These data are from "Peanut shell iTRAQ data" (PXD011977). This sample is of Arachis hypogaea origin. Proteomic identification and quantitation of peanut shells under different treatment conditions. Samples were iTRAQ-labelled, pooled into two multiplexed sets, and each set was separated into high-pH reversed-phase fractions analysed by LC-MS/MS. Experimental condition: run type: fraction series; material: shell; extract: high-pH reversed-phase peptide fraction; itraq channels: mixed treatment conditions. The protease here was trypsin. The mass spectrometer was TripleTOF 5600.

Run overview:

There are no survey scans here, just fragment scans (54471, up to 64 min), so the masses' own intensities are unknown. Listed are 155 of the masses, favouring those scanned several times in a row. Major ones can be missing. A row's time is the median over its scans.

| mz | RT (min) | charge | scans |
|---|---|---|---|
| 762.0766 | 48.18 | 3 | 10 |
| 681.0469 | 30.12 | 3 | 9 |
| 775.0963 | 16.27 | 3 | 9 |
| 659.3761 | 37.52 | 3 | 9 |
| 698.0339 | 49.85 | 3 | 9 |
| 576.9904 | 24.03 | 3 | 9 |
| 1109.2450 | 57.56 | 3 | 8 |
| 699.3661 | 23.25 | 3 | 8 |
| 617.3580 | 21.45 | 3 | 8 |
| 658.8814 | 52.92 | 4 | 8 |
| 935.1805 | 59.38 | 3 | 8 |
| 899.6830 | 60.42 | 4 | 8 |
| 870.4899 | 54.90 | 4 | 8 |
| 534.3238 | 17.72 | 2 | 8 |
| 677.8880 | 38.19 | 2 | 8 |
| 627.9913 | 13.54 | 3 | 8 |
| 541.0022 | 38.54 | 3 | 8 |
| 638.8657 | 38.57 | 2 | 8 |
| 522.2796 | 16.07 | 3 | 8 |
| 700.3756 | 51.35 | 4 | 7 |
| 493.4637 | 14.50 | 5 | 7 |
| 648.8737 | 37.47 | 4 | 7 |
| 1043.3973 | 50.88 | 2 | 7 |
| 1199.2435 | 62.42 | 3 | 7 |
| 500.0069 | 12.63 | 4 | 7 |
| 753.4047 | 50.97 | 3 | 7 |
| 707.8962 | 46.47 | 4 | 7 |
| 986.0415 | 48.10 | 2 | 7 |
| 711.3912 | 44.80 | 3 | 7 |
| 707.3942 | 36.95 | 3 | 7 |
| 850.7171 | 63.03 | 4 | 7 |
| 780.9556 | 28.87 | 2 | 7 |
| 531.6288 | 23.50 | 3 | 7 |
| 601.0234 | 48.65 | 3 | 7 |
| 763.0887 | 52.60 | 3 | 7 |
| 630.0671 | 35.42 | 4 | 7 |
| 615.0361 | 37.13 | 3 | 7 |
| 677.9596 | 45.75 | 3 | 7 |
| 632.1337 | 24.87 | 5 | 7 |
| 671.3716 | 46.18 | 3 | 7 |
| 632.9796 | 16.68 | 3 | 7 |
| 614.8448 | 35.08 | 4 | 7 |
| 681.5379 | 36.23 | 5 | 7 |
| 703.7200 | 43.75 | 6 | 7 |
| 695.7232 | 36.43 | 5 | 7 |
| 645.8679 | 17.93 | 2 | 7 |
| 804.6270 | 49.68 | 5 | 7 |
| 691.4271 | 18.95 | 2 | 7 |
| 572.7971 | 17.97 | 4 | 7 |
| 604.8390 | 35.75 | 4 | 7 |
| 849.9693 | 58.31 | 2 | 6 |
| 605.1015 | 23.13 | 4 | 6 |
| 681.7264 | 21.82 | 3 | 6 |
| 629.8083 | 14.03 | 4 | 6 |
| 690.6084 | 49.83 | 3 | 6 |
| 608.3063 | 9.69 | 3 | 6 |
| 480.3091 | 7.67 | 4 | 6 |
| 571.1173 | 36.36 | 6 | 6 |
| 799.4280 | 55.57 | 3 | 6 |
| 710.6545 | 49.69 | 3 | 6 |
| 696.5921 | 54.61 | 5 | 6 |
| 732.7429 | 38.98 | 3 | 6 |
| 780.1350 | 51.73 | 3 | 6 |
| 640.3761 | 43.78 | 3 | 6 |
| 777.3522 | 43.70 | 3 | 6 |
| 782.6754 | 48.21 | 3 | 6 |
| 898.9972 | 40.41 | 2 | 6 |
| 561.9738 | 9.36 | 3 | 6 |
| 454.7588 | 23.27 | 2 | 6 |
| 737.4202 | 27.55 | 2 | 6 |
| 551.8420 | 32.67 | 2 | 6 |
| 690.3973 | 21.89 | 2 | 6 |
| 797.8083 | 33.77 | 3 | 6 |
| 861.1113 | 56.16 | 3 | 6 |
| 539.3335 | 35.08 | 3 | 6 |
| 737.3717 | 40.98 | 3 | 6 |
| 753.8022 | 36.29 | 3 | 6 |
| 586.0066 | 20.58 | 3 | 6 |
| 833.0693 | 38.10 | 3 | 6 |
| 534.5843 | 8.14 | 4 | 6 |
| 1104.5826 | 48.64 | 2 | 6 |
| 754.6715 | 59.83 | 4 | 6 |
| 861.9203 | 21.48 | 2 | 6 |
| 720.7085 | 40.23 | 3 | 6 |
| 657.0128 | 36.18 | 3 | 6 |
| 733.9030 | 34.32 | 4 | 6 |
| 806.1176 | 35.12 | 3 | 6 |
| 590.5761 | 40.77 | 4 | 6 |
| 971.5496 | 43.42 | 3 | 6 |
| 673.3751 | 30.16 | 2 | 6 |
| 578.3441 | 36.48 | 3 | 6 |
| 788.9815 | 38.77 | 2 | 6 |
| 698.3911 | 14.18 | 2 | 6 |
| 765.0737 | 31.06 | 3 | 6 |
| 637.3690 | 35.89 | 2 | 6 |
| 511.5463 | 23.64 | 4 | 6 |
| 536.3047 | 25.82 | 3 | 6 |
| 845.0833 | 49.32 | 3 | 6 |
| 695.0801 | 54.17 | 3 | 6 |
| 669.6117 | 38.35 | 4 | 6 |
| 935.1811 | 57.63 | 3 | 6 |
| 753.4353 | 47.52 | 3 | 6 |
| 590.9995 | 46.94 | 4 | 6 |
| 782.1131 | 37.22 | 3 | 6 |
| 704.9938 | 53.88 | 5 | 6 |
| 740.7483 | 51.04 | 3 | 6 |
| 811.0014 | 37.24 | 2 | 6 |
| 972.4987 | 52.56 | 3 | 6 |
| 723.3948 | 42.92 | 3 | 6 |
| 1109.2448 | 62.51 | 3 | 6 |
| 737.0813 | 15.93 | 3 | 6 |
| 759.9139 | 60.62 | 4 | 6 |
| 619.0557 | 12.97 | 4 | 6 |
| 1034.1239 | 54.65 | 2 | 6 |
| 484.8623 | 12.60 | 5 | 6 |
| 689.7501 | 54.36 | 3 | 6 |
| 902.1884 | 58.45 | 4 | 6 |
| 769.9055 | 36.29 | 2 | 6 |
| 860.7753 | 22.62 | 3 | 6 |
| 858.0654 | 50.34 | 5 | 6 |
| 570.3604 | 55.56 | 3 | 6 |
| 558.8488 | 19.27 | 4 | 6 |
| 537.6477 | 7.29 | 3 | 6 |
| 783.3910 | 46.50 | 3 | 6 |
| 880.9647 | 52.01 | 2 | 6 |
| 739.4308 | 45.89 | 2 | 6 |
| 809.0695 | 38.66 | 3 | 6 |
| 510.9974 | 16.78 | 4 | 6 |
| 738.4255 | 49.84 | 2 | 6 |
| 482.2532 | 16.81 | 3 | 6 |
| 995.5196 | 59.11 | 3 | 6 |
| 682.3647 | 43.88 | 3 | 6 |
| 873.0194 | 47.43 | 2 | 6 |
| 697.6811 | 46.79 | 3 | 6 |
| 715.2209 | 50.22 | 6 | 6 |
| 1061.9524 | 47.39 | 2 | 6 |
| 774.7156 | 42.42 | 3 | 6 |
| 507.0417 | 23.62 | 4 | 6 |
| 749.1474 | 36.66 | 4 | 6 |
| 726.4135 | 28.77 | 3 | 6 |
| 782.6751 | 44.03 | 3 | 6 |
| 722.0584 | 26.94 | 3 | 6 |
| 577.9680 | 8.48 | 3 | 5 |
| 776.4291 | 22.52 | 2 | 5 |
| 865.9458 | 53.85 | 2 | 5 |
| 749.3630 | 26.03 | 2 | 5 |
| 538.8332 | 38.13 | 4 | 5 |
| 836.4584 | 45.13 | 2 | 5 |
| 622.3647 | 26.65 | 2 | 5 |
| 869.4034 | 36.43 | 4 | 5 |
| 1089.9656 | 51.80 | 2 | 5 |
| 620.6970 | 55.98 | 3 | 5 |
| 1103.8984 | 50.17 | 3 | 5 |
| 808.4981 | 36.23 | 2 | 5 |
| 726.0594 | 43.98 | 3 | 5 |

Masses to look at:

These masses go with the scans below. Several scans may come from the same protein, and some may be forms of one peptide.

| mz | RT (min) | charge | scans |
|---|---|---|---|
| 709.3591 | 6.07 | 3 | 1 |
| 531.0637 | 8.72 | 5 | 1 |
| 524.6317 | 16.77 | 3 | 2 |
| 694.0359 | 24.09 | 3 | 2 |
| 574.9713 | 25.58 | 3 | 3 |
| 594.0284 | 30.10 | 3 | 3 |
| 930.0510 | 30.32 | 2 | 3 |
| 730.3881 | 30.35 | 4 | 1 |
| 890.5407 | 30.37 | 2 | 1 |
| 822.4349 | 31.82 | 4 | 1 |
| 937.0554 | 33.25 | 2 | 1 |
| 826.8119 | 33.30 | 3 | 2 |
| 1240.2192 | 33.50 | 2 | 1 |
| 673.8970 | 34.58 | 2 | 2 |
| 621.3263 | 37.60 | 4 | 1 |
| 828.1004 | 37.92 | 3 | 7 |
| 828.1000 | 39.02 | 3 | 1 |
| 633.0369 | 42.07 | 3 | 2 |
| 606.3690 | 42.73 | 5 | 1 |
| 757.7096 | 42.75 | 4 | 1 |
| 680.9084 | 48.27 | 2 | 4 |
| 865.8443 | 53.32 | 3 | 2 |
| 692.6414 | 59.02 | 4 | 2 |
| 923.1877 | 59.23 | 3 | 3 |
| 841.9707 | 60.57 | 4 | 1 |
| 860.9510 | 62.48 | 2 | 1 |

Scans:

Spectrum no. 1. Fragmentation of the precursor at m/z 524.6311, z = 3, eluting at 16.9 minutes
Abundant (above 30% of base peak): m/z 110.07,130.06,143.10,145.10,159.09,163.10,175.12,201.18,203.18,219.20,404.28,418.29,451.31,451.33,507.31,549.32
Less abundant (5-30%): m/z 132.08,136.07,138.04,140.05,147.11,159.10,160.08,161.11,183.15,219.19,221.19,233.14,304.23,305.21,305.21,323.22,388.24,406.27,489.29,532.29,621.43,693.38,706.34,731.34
Possible peptides: no confident match

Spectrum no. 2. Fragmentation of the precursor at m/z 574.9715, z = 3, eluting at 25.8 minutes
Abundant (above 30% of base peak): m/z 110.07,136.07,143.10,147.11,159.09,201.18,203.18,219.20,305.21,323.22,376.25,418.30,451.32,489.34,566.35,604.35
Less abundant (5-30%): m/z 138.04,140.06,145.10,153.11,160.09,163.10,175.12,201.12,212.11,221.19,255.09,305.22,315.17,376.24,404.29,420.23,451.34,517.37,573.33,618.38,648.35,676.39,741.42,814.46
Possible peptides:
  (itraq8)-ALDMNTAEDAIVR, 0.90
Source protein: Thiamine thiazole synthase, chloroplastic (THI1, A0A445D891)
Annotated peaks:
604.35 → b3
376.25 → b1
489.34 → b2
175.12 → y1
573.33 → y5

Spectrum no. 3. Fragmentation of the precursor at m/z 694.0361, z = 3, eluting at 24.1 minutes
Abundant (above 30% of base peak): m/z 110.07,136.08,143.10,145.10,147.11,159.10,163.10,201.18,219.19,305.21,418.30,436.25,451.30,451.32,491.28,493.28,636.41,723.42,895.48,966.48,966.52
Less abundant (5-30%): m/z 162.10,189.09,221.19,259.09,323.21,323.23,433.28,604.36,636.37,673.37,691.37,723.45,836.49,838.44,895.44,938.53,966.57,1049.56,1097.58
Possible peptides:
  (itraq8)-MGPTFGAMM(ox)ISGQK(itraq8), 0.55
  (itraq8)-MGPTFGAM(ox)MISGQK(itraq8), 0.45
The site of the modification is ambiguous.
Source protein: Thiamine thiazole synthase, chloroplastic (THI1, A0A445D891)
Annotated peaks for the leading candidate:
451.32 → y1
966.52 → b7
723.42 → y4
305.21 → tag ion
436.25 → b1
493.28 → b2
895.48 → b6
691.37 → b4
838.44 → b5
673.37 → b4-H2O
1097.58 → y7-NH3

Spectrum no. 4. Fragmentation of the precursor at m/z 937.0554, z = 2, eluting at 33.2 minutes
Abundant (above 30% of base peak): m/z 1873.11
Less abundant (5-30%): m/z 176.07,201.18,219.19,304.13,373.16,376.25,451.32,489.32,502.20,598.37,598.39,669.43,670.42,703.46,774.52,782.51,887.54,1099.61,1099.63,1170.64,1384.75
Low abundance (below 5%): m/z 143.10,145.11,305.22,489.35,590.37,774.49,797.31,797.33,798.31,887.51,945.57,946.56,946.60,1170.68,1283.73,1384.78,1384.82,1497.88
Possible peptides:
  (itraq8)-AITLAPN(deam)ATIVAVASR, 0.85
Source protein: Uncharacterized protein (Ahy_B05g073762, A0A444YWX2)
Annotated peaks:
1873.11 → p
376.25 → b1
1099.61 → y11
1170.64 → y12
489.32 → b2
887.54 → y9
703.46 → b4
590.37 → b3
774.49 → b5
1497.88 → y15
1283.73 → y13
1384.78 → y14

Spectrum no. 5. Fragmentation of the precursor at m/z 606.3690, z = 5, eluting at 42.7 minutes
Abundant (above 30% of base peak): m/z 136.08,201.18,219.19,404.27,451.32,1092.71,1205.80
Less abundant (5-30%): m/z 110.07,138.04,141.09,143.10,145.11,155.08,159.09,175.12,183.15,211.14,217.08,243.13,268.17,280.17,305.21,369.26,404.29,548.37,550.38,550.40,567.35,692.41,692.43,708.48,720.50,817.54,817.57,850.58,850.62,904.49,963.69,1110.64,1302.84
Possible peptides:
  (itraq8)-K(itraq8)LIELPLSESEYSLPGLVK(itraq8), 0.99
Source protein: Glycosyltransferase (Ahy_B10g105720, A0A444X8N1)
Annotated peaks:
451.32 → y1
136.08 → immonium Y
1092.71 → b4
1205.80 → b5
817.54 → y5
850.58 → b2
369.26 → b1++
963.69 → b3
155.08 → PG internal
268.17 → LPG internal
217.08 → SE internal
708.48 → b7++
720.50 → y4
243.13 → IE internal
1302.84 → b6

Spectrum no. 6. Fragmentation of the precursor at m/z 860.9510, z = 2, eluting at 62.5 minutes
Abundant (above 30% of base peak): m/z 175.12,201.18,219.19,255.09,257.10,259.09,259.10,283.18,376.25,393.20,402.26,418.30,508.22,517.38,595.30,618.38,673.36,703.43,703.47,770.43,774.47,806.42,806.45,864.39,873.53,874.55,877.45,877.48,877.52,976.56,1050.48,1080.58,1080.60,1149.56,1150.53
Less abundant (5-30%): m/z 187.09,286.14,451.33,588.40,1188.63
Possible peptides: unidentified

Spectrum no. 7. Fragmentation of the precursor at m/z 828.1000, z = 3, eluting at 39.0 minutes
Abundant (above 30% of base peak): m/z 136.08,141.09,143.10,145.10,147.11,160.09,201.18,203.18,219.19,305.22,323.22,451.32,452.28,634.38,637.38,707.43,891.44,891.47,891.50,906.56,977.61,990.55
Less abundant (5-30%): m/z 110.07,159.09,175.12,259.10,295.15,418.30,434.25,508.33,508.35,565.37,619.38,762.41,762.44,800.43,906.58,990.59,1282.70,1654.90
Possible peptides:
  (itraq8)-ETVQEVYELSAEYEGK(itraq8), 0.99
Source protein: phosphoenolpyruvate carboxylase (Ahy_A07g037253, A0A445CI83)
Annotated peaks:
451.32 → y1
136.08 → immonium Y
305.22 → tag ion
990.55 → b6
634.38 → b3
637.38 → y3
891.47 → b5
619.38 → y3-H2O
434.25 → b1
800.43 → y4
762.44 → b4

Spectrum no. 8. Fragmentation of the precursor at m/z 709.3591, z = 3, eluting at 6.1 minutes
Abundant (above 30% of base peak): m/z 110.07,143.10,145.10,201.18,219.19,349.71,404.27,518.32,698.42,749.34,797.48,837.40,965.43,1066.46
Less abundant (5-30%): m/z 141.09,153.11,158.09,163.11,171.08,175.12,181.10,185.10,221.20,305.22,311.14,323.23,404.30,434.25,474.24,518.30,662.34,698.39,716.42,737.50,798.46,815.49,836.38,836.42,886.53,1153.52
Possible peptides:
  (itraq8)-VNPTVASSTESSSTNANR, 0.99
Source protein: Eukaryotic translation initiation factor 4G (Ahy_A06g029973, A0A445CUT3)
Annotated peaks:
518.32 → b2
698.42 → b4-H2O
749.34 → y7
797.48 → b5-H2O
965.43 → y9
1066.46 → y10
474.24 → y4
815.49 → b5
1153.52 → y11
158.09 → y1-NH3
175.12 → y1
716.42 → b4
836.38 → y8
886.53 → b6
798.46 → b5-NH3

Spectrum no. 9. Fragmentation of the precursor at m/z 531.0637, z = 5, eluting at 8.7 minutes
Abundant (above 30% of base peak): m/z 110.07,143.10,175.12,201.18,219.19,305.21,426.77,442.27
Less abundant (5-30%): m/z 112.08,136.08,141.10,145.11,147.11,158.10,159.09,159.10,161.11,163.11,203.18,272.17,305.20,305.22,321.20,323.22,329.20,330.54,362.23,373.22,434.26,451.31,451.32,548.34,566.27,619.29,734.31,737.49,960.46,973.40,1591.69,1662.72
Possible peptides:
  (itraq8)-K(itraq8)DHAC(cam)WERPEDMDTPR, 0.99
Source protein: Endoglucanase (Ahy_B06g080595, A0A444YIH4)
Annotated peaks:
110.07 → immonium H
175.12 → y1
426.77 → b2++
373.22 → y3
619.29 → y5
1591.69 → y12
272.17 → y2
305.22 → tag ion
330.54 → b3+++
1662.72 → y13
158.10 → y1-NH3
734.31 → y6

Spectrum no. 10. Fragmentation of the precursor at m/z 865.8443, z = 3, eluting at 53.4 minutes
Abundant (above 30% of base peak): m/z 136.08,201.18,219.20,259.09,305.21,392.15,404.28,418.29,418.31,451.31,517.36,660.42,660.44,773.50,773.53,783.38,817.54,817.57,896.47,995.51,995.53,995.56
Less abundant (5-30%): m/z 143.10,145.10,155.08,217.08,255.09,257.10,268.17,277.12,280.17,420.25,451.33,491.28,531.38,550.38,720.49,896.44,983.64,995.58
Against scan 5, this peptide measures about 432.30 Da lighter. Shared peaks include that scan's y1, y4 and y5. Moved by the same mass: that scan's b2 to 418.29 (b1 here), b4 to 660.42 (b3 here), b5 to 773.50 (b4 here).
Possible peptides:
  (itraq8)-LIELPLSESEYSLPGLVK(itraq8), 0.99
Source protein: Glycosyltransferase (Ahy_B10g105720, A0A444X8N1)
Annotated peaks:
773.50 → b4
817.54 → y5
451.31 → y1
136.08 → immonium Y
660.42 → b3
418.29 → b1
983.64 → b6
531.38 → b2
550.38 → y2
720.49 → y4

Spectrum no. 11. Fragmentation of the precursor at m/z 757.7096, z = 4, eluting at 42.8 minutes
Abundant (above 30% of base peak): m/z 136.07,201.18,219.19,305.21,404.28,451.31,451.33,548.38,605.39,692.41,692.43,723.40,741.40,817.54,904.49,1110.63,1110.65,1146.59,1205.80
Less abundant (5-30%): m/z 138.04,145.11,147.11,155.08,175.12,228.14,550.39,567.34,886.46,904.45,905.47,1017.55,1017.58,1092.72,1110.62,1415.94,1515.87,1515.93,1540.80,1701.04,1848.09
The same neutral mass as scan 5, in a different charge state and at about the same time. The peaks in common include scan 5's b4, b5 and y5.
Possible peptides:
  (itraq8)-K(itraq8)LIELPLSESEYSLPGLVK(itraq8), 0.90
Source protein: Glycosyltransferase (Ahy_B10g105720, A0A444X8N1)
Annotated peaks:
817.54 → y5
136.07 → immonium Y
1205.80 → b5
1415.94 → b7
1092.72 → b4
1848.09 → b11
550.39 → y2
1701.04 → b10-H2O

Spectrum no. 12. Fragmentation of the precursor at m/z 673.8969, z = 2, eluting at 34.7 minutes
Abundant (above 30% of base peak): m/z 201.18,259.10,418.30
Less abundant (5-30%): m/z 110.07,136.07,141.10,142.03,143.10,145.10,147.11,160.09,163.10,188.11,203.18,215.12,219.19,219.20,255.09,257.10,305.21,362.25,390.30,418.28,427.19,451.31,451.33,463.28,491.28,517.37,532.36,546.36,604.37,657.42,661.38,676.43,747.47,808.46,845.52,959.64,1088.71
Possible peptides: no confident match

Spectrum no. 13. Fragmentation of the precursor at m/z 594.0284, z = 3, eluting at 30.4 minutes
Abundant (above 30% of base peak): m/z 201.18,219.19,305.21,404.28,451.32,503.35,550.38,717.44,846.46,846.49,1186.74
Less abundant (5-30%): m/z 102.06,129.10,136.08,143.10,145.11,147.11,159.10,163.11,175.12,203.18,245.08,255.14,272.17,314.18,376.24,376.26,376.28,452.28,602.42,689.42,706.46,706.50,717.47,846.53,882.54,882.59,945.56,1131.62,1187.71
Possible peptides:
  (itraq8)-VVVDEVEGVVK(itraq8), 0.99
Source protein: Glycosyltransferase (Ahy_B10g105720, A0A444X8N1)
Annotated peaks:
404.28 → b1
451.32 → y1
550.38 → y2
846.49 → b5
503.35 → b2
717.44 → b4
305.21 → tag ion
602.42 → b3
1131.62 → b8
245.08 → DE internal
945.56 → b6
102.06 → immonium E
706.46 → y4
376.28 → a1

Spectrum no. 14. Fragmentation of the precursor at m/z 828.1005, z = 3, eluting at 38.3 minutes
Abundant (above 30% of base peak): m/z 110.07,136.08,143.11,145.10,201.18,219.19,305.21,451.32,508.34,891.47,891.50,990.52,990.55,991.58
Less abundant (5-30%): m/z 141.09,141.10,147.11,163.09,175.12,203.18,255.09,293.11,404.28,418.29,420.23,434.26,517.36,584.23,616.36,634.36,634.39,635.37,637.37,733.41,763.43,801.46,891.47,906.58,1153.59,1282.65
The same precursor as scan 7. Recurring here: that scan's b1, b5, b6, y1 and y3.
Possible peptides:
  (itraq8)-ETVQEVYELSAEYEGK(itraq8), 0.99
Source protein: phosphoenolpyruvate carboxylase (Ahy_A07g037253, A0A445CI83)
Annotated peaks:
136.08 → immonium Y
451.32 → y1
305.21 → tag ion
990.55 → b6
508.34 → y2
616.36 → b3-H2O
891.47 → b5
434.26 → b1
637.37 → y3
1153.59 → b7
1282.65 → b8

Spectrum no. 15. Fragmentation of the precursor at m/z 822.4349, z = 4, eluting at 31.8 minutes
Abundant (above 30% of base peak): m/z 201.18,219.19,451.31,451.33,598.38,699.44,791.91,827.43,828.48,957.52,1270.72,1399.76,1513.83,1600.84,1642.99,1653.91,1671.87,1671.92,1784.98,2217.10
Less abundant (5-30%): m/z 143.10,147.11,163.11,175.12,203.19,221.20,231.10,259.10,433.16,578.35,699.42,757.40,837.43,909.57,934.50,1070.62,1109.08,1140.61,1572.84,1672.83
Possible peptides:
  (itraq8)-K(itraq8)GDFVDENSAITESDLEETFK(itraq8), 0.99
Source protein: a variant or close relative of phosphoenolpyruvate carboxylase (Ahy_A07g037253, A0A445CI83)
Annotated peaks:
1671.87 → b10
598.38 → y2
1600.84 → b9
451.33 → y1
1784.98 → b11
1513.83 → b8
2217.10 → b15
699.44 → y3
827.43 → b10-H2O++
1270.72 → b6
791.91 → b9-H2O++
957.52 → y5
1399.76 → b7
828.48 → y4
231.10 → TE internal
1572.84 → a9
578.35 → b5++
757.40 → b8++
934.50 → b12-H2O++
1109.08 → b15++
909.57 → b3
433.16 → TESD internal
1070.62 → y6

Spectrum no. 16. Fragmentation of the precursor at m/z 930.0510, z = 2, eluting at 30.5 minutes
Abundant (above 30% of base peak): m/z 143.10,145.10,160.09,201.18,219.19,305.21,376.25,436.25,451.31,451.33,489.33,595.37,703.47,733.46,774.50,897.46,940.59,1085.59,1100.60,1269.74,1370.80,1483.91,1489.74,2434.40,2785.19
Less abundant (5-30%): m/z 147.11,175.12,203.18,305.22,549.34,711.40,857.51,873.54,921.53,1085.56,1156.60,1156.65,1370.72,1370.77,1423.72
Possible peptides:
  (itraq8)-AITLAPN(deam)ATIVAVGSR, 0.60
Source protein: a variant or close relative of Uncharacterized protein (Ahy_B05g073762, A0A444YWX2), if the peptide is right
Annotated peaks:
376.25 → b1
1085.59 → y11
774.50 → b5
703.47 → b4
1370.80 → b11
305.21 → tag ion
489.33 → b2
1269.74 → y13
175.12 → y1
1156.65 → y12
1370.77 → y14
921.53 → p-NH3++

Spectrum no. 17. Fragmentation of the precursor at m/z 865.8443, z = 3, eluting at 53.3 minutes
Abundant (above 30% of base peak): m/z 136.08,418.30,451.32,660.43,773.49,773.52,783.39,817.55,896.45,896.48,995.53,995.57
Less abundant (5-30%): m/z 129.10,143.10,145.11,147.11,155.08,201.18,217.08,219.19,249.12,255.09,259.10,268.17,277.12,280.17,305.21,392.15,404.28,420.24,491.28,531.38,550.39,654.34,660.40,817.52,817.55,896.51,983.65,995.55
Same precursor as scan 10 and at about the same time. Shared peaks include that scan's b1, b2, b3, b4, b6, y1, y2 and y5.
Possible peptides:
  (itraq8)-LIELPLSESEYSLPGLVK(itraq8), 0.90
Source protein: Glycosyltransferase (Ahy_B10g105720, A0A444X8N1)
Annotated peaks:
773.52 → b4
660.43 → b3
418.30 → b1
451.32 → y1
136.08 → immonium Y
531.38 → b2
305.21 → tag ion
550.39 → y2
268.17 → LPG internal
983.65 → b6
817.55 → y5

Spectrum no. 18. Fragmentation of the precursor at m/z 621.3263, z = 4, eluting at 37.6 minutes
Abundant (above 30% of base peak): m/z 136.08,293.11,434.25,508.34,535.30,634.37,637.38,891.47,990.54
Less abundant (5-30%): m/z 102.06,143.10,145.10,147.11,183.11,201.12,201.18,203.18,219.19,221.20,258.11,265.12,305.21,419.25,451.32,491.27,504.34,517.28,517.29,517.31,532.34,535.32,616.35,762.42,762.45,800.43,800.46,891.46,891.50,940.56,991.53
The same neutral mass as scan 7, at another charge. The peaks in common include that scan's b1, b3, b4, b5, b6, y1, y3 and y4.
Possible peptides:
  (itraq8)-ETVQEVYELSAEYEGK(itraq8), 0.99
Source protein: phosphoenolpyruvate carboxylase (Ahy_A07g037253, A0A445CI83)
Annotated peaks:
136.08 → immonium Y
508.34 → y2
634.37 → b3
891.47 → b5
535.30 → b2
434.25 → b1
637.38 → y3
990.54 → b6
293.11 → YE internal
762.42 → b4
517.29 → b2-H2O
265.12 → YE-CO internal
451.32 → y1
800.43 → y4
102.06 → immonium E
305.21 → tag ion
616.35 → b3-H2O

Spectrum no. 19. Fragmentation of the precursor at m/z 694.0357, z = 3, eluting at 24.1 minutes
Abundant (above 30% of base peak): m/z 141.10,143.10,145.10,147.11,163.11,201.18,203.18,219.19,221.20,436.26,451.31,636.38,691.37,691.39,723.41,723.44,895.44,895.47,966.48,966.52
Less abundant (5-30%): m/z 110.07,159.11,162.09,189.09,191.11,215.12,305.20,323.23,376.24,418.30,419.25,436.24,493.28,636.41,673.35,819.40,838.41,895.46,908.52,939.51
Possible peptides:
  (itraq8)-MGPTFGAMM(ox)ISGQK(itraq8), 0.60
  (itraq8)-MGPTFGAM(ox)MISGQK(itraq8), 0.35
The site of the modification is ambiguous.
Source protein: Thiamine thiazole synthase, chloroplastic (THI1, A0A445D891)
Annotated peaks for the leading candidate:
451.31 → y1
966.52 → b7
723.44 → y4
436.26 → b1
691.37 → b4
493.28 → b2
636.41 → y3
895.46 → b6

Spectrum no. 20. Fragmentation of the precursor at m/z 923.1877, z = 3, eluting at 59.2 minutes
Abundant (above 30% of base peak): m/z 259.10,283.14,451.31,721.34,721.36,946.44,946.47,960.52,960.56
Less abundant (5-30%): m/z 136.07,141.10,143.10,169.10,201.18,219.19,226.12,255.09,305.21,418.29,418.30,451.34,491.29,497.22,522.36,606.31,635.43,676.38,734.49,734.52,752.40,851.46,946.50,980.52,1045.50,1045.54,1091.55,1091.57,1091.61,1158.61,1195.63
Possible peptides:
  (itraq8)-LEELGNMLTGLDAGDSIVIAK(itraq8), 0.90
Source protein: a variant or close relative of phosphoenolpyruvate carboxylase (Ahy_A07g037253, A0A445CI83)
Annotated peaks:
451.31 → y1
960.52 → b6
734.52 → y4
305.21 → tag ion
522.36 → y2
635.43 → y3
676.38 → b3
418.30 → b1
1091.57 → b7

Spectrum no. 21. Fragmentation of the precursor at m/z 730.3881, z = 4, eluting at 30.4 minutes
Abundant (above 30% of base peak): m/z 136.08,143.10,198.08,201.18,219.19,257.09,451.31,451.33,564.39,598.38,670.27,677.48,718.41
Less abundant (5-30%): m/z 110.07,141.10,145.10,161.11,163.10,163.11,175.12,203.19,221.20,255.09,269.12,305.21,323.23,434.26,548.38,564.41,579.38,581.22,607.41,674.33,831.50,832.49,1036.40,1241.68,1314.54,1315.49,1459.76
Possible peptides:
  (itraq8)-Q(deam)GNLLVTDLDSTN(deam)GTFVDDK(itraq8)R, 0.25
  (itraq8)-QGN(deam)LLVTDLDSTN(deam)GTFVDDK(itraq8)R, 0.20
  (itraq8)-QGN(deam)LLVTDLDSTNGTFVDDK(itraq8)R via the M+1 peak, 0.10
Source protein: FHA domain-containing protein (Ahy_B04g068997, A0A444ZBC4), if the peptide is right
Annotated peaks for the leading candidate:
718.41 → b4
1241.68 → y8
831.50 → b5
175.12 → y1
434.26 → b1
607.41 → y2

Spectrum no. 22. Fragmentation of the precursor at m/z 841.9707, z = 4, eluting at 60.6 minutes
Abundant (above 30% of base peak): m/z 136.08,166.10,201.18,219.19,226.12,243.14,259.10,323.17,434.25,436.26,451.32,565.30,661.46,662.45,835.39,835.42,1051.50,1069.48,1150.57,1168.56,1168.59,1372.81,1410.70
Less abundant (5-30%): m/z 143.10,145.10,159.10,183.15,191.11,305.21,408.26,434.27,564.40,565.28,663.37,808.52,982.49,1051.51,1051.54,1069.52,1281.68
Possible peptides:
  (itraq8)-ETGAGDFSVLEVLEAGLPPQIEFPLK(itraq8), 0.99
Source protein: DNA polymerase delta small subunit (Ahy_B06g080146, A0A444YH49)
Annotated peaks:
1372.81 → y9
451.32 → y1
1150.57 → b9-H2O
661.46 → y3
226.12 → PQ internal
1168.59 → b9
835.42 → b6
243.14 → LE internal
436.26 → LPPQ internal
1051.50 → b8-H2O
565.30 → PPQIE internal
1410.70 → b11
434.25 → b1
1069.52 → b8
564.40 → y2
808.52 → y4
1281.68 → b10
663.37 → b4
982.49 → b7

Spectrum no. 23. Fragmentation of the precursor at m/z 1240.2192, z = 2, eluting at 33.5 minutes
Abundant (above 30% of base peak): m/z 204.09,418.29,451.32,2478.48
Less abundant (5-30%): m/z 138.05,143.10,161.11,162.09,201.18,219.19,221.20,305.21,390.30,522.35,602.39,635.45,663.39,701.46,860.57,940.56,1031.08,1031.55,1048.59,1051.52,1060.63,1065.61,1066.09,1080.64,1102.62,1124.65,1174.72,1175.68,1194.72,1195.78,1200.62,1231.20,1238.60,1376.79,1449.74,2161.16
Possible peptides:
  (itraq8)-IPSVGLGTFQAENPGALAK(itraq8) via the M+1 peak, 0.85
Source protein: NADP-dependent oxidoreductase domain-containing protein (Ahy_B02g060791, A0A445AJC3)
Annotated peaks:
418.29 → b1
451.32 → y1
860.57 → y6
701.46 → b4
522.35 → y2
1031.08 → y18++
1231.20 → p-NH3++
390.30 → a1
602.39 → b3
635.45 → y3

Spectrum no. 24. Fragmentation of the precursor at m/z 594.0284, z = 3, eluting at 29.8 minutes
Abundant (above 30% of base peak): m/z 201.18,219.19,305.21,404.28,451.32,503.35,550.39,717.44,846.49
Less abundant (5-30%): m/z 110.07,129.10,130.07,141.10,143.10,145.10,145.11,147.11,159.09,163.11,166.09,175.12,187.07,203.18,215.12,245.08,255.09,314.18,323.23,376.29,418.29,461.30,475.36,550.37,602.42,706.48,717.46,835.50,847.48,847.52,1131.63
Same precursor as scan 13. The peaks in common include that scan's b1, b2, b3, b4, b5, b8, y1 and y2.
Possible peptides:
  (itraq8)-VVVDEVEGVVK(itraq8), 0.99
Source protein: Glycosyltransferase (Ahy_B10g105720, A0A444X8N1)
Annotated peaks:
404.28 → b1
451.32 → y1
503.35 → b2
846.49 → b5
550.39 → y2
717.44 → b4
602.42 → b3
706.48 → y4
1131.63 → b8
245.08 → DE internal
376.29 → a1
835.50 → y5
187.07 → EG internal
475.36 → a2

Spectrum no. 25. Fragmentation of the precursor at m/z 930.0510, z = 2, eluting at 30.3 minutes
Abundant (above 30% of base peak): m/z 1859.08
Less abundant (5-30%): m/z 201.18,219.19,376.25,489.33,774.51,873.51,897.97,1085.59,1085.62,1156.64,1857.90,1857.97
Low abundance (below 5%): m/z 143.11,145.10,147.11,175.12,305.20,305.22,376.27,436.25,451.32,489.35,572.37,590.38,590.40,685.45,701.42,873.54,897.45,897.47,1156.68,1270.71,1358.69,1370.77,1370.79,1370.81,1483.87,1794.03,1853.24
Possible peptides:
  (itraq8)-AITLAPN(deam)ATIVAVGSR, 0.98
Source protein: a variant or close relative of Uncharacterized protein (Ahy_B05g073762, A0A444YWX2)
Annotated peaks:
1859.08 → p
376.25 → b1
1085.59 → y11
873.51 → y9
774.51 → b5
489.33 → b2
1156.64 → y12
1370.81 → b11
1370.77 → y14
590.38 → b3
685.45 → b4-H2O
175.12 → y1
701.42 → y7
572.37 → b3-H2O

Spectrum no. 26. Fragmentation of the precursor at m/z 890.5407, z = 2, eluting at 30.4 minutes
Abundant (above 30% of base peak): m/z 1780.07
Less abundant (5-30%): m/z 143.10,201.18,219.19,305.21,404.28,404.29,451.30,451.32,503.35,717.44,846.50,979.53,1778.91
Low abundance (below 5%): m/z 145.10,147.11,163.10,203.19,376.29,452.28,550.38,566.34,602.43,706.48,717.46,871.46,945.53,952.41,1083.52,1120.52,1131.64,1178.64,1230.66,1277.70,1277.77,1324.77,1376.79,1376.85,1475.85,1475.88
Same neutral mass as scan 13, at another charge and at about the same time. Shared peaks include that scan's b2, b3, b4, b5, b8, y1, y2 and y4.
Possible peptides:
  (itraq8)-VVVDEVEGVVK(itraq8), 0.99
Source protein: Glycosyltransferase (Ahy_B10g105720, A0A444X8N1)
Annotated peaks:
1780.07 → p
404.28 → b1
503.35 → b2
451.32 → y1
846.50 → b5
717.44 → b4
1376.79 → y10
602.43 → b3
1178.64 → y8
706.48 → y4
550.38 → y2
1131.64 → b8
376.29 → a1

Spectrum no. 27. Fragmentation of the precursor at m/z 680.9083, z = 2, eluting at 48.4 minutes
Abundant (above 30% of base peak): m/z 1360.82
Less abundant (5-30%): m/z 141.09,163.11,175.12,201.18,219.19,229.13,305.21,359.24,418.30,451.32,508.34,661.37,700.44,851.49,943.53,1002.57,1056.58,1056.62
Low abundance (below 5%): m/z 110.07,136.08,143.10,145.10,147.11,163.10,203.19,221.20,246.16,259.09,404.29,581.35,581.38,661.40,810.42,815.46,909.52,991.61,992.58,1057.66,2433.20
Possible peptides:
  (itraq8)-LQDLLDIAR, 0.99
Source protein: NADP-dependent oxidoreductase domain-containing protein (Ahy_B02g060791, A0A445AJC3)
Annotated peaks:
1360.82 → p
359.24 → y3
418.30 → b1
175.12 → y1
700.44 → y6
661.37 → b3
1002.57 → b6
943.53 → y8
305.21 → tag ion
229.13 → y2-NH3
815.46 → y7
246.16 → y2

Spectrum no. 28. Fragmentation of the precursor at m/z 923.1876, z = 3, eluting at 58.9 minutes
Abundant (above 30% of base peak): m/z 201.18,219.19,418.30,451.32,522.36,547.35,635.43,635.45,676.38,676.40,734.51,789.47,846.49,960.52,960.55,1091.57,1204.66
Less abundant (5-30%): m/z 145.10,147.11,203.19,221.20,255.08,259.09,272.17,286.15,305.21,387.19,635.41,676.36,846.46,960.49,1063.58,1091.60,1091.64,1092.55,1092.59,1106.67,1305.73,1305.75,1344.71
Same precursor as scan 20 and at about the same time. The peaks in common include scan 20's b1, b3, b6, b7, y1, y2, y3 and y4.
Possible peptides:
  (itraq8)-LEELGNMLTGLDAGDSIVIAK(itraq8), 0.99
Source protein: a variant or close relative of phosphoenolpyruvate carboxylase (Ahy_A07g037253, A0A445CI83)
Annotated peaks:
1091.57 → b7
522.36 → y2
734.51 → y4
451.32 → y1
960.52 → b6
418.30 → b1
676.38 → b3
635.43 → y3
789.47 → b4
1204.66 → b8
547.35 → b2
846.49 → b5
1106.67 → y8
1344.71 → b10-H2O
1063.58 → a7
305.21 → tag ion
259.09 → EE internal

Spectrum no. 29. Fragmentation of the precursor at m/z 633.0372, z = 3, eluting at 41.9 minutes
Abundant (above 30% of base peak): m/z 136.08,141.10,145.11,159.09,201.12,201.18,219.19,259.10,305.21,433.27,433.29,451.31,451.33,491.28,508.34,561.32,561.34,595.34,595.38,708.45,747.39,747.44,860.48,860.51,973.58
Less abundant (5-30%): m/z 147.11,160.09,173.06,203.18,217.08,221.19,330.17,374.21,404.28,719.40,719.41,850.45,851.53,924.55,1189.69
Possible peptides:
  (itraq8)-QQWLLSELSGK(itraq8), 0.99
Source protein: a variant or close relative of phosphoenolpyruvate carboxylase (Ahy_A07g037253, A0A445CI83)
Annotated peaks:
595.38 → y3
433.27 → b1
451.33 → y1
508.34 → y2
561.32 → b2
860.51 → b4
159.09 → immonium W
708.45 → y4
305.21 → tag ion
973.58 → b5
719.41 → a3

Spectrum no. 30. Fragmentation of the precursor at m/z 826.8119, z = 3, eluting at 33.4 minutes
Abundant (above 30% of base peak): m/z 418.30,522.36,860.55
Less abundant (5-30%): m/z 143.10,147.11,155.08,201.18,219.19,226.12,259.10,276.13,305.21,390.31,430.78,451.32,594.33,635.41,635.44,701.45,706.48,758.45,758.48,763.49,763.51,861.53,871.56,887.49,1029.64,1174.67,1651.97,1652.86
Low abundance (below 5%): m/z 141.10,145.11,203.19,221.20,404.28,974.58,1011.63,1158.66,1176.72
Possible peptides:
  (itraq8)-IPSVGLGTFQAENPGALAK(itraq8), 0.99
Source protein: NADP-dependent oxidoreductase domain-containing protein (Ahy_B02g060791, A0A445AJC3)
Annotated peaks:
418.30 → b1
860.55 → y6
522.36 → y2
451.32 → y1
305.21 → tag ion
635.44 → y3
706.48 → y4
430.78 → y6++
226.12 → PGA internal
701.45 → b4
871.56 → b6
758.48 → b5
390.31 → a1
155.08 → PG internal
1029.64 → b8
276.13 → FQ internal
1174.67 → y9
974.58 → y7
1011.63 → b8-H2O

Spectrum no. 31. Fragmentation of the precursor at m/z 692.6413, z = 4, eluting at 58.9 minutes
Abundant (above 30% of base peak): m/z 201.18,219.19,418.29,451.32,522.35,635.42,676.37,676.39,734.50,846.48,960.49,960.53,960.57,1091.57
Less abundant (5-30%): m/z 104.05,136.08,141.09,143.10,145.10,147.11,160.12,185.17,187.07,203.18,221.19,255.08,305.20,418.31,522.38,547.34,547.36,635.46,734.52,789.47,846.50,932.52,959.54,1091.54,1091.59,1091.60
The same neutral mass as scan 28, in a different charge state and at about the same time. Shared peaks include that scan's b3, b4, b5, b6, b7, y1, y2 and y4.
Possible peptides:
  (itraq8)-LEELGNMLTGLDAGDSIVIAK(itraq8), 0.99
Source protein: a variant or close relative of phosphoenolpyruvate carboxylase (Ahy_A07g037253, A0A445CI83)
Annotated peaks:
451.32 → y1
522.35 → y2
960.53 → b6
676.39 → b3
418.29 → b1
1091.57 → b7
734.50 → y4
846.48 → b5
789.47 → b4
547.34 → b2
187.07 → DA internal
104.05 → immonium M

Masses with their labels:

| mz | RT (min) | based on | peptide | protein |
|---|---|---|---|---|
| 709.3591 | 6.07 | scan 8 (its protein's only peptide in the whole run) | (itraq8)-VNPTVASSTESSSTNANR | Eukaryotic translation initiation factor 4G (A0A445CUT3) (rests on one peptide) |
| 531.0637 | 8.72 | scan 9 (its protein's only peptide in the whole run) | (itraq8)-K(itraq8)DHAC(cam)WERPEDMDTPR | Endoglucanase (A0A444YIH4) (rests on one peptide) |
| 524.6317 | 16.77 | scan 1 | unassigned | - |
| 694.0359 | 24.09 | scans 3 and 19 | (itraq8)-MGPTFGAMM(ox)ISGQK(itraq8) (site uncertain) | THI1 |
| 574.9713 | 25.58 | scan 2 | (itraq8)-ALDMNTAEDAIVR | THI1 |
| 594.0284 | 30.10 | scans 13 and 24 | (itraq8)-VVVDEVEGVVK(itraq8) | Glycosyltransferase (A0A444X8N1) |
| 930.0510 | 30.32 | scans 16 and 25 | (itraq8)-AITLAPN(deam)ATIVAVGSR | a variant or close relative of Uncharacterized protein (A0A444YWX2) |
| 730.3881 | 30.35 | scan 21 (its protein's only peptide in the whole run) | (itraq8)-Q(deam)GNLLVTDLDSTN(deam)GTFVDDK(itraq8)R (only a guess) | FHA domain-containing protein (A0A444ZBC4), if the peptide is right (rests on one peptide) |
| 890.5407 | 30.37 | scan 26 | (itraq8)-VVVDEVEGVVK(itraq8) | Glycosyltransferase (A0A444X8N1) |
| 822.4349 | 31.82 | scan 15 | (itraq8)-K(itraq8)GDFVDENSAITESDLEETFK(itraq8) | a variant or close relative of phosphoenolpyruvate carboxylase (A0A445CI83) |
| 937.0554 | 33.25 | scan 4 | (itraq8)-AITLAPN(deam)ATIVAVASR | Uncharacterized protein (A0A444YWX2) |
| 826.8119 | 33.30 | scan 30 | (itraq8)-IPSVGLGTFQAENPGALAK(itraq8) | NADP-dependent oxidoreductase domain-containing protein (A0A445AJC3) |
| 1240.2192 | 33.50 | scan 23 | (itraq8)-IPSVGLGTFQAENPGALAK(itraq8) via the M+1 peak | NADP-dependent oxidoreductase domain-containing protein (A0A445AJC3) |
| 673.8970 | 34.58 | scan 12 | unassigned | - |
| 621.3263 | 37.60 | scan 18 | (itraq8)-ETVQEVYELSAEYEGK(itraq8) | phosphoenolpyruvate carboxylase (A0A445CI83) |
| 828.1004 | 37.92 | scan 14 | (itraq8)-ETVQEVYELSAEYEGK(itraq8) | phosphoenolpyruvate carboxylase (A0A445CI83) |
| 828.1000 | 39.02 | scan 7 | (itraq8)-ETVQEVYELSAEYEGK(itraq8) | phosphoenolpyruvate carboxylase (A0A445CI83) |
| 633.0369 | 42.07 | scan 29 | (itraq8)-QQWLLSELSGK(itraq8) | a variant or close relative of phosphoenolpyruvate carboxylase (A0A445CI83) |
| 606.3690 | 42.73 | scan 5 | (itraq8)-K(itraq8)LIELPLSESEYSLPGLVK(itraq8) | Glycosyltransferase (A0A444X8N1) |
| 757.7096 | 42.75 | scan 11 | (itraq8)-K(itraq8)LIELPLSESEYSLPGLVK(itraq8) | Glycosyltransferase (A0A444X8N1) |
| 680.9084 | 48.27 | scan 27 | (itraq8)-LQDLLDIAR | NADP-dependent oxidoreductase domain-containing protein (A0A445AJC3) |
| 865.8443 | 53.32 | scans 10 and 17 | (itraq8)-LIELPLSESEYSLPGLVK(itraq8) | Glycosyltransferase (A0A444X8N1) |
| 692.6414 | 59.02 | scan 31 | (itraq8)-LEELGNMLTGLDAGDSIVIAK(itraq8) | a variant or close relative of phosphoenolpyruvate carboxylase (A0A445CI83) |
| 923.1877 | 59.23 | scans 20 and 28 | (itraq8)-LEELGNMLTGLDAGDSIVIAK(itraq8) | a variant or close relative of phosphoenolpyruvate carboxylase (A0A445CI83) |
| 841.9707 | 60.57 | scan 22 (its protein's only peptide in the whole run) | (itraq8)-ETGAGDFSVLEVLEAGLPPQIEFPLK(itraq8) | DNA polymerase delta small subunit (A0A444YH49) (rests on one peptide) |
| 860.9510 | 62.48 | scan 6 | unassigned | - |

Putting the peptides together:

- Scans 2, 3 and 19: 2 peptides of Thiamine thiazole synthase, chloroplastic (THI1, A0A445D891). These scans cover residues 260-272 and 297-310 of its 351 residues.
- Scans 4 and 25: 2 peptides of Uncharacterized protein (Ahy_B05g073762, A0A444YWX2) or of its close relatives. Scan 16 may belong here too.
- Scans 5, 10, 11, 13, 17, 24 and 26: 3 peptides of Glycosyltransferase (Ahy_B10g105720, A0A444X8N1). These scans cover residues 162-180 and 403-413 of its 472 residues.
- Scans 7, 14, 15, 18, 20, 28, 29 and 31: 4 peptides of phosphoenolpyruvate carboxylase (Ahy_A07g037253, A0A445CI83) or of its close relatives.
- Scans 23, 27 and 30: 2 peptides of NADP-dependent oxidoreductase domain-containing protein (Ahy_B02g060791, A0A445AJC3). These scans cover residues 16-34 and 166-174 of its 328 residues.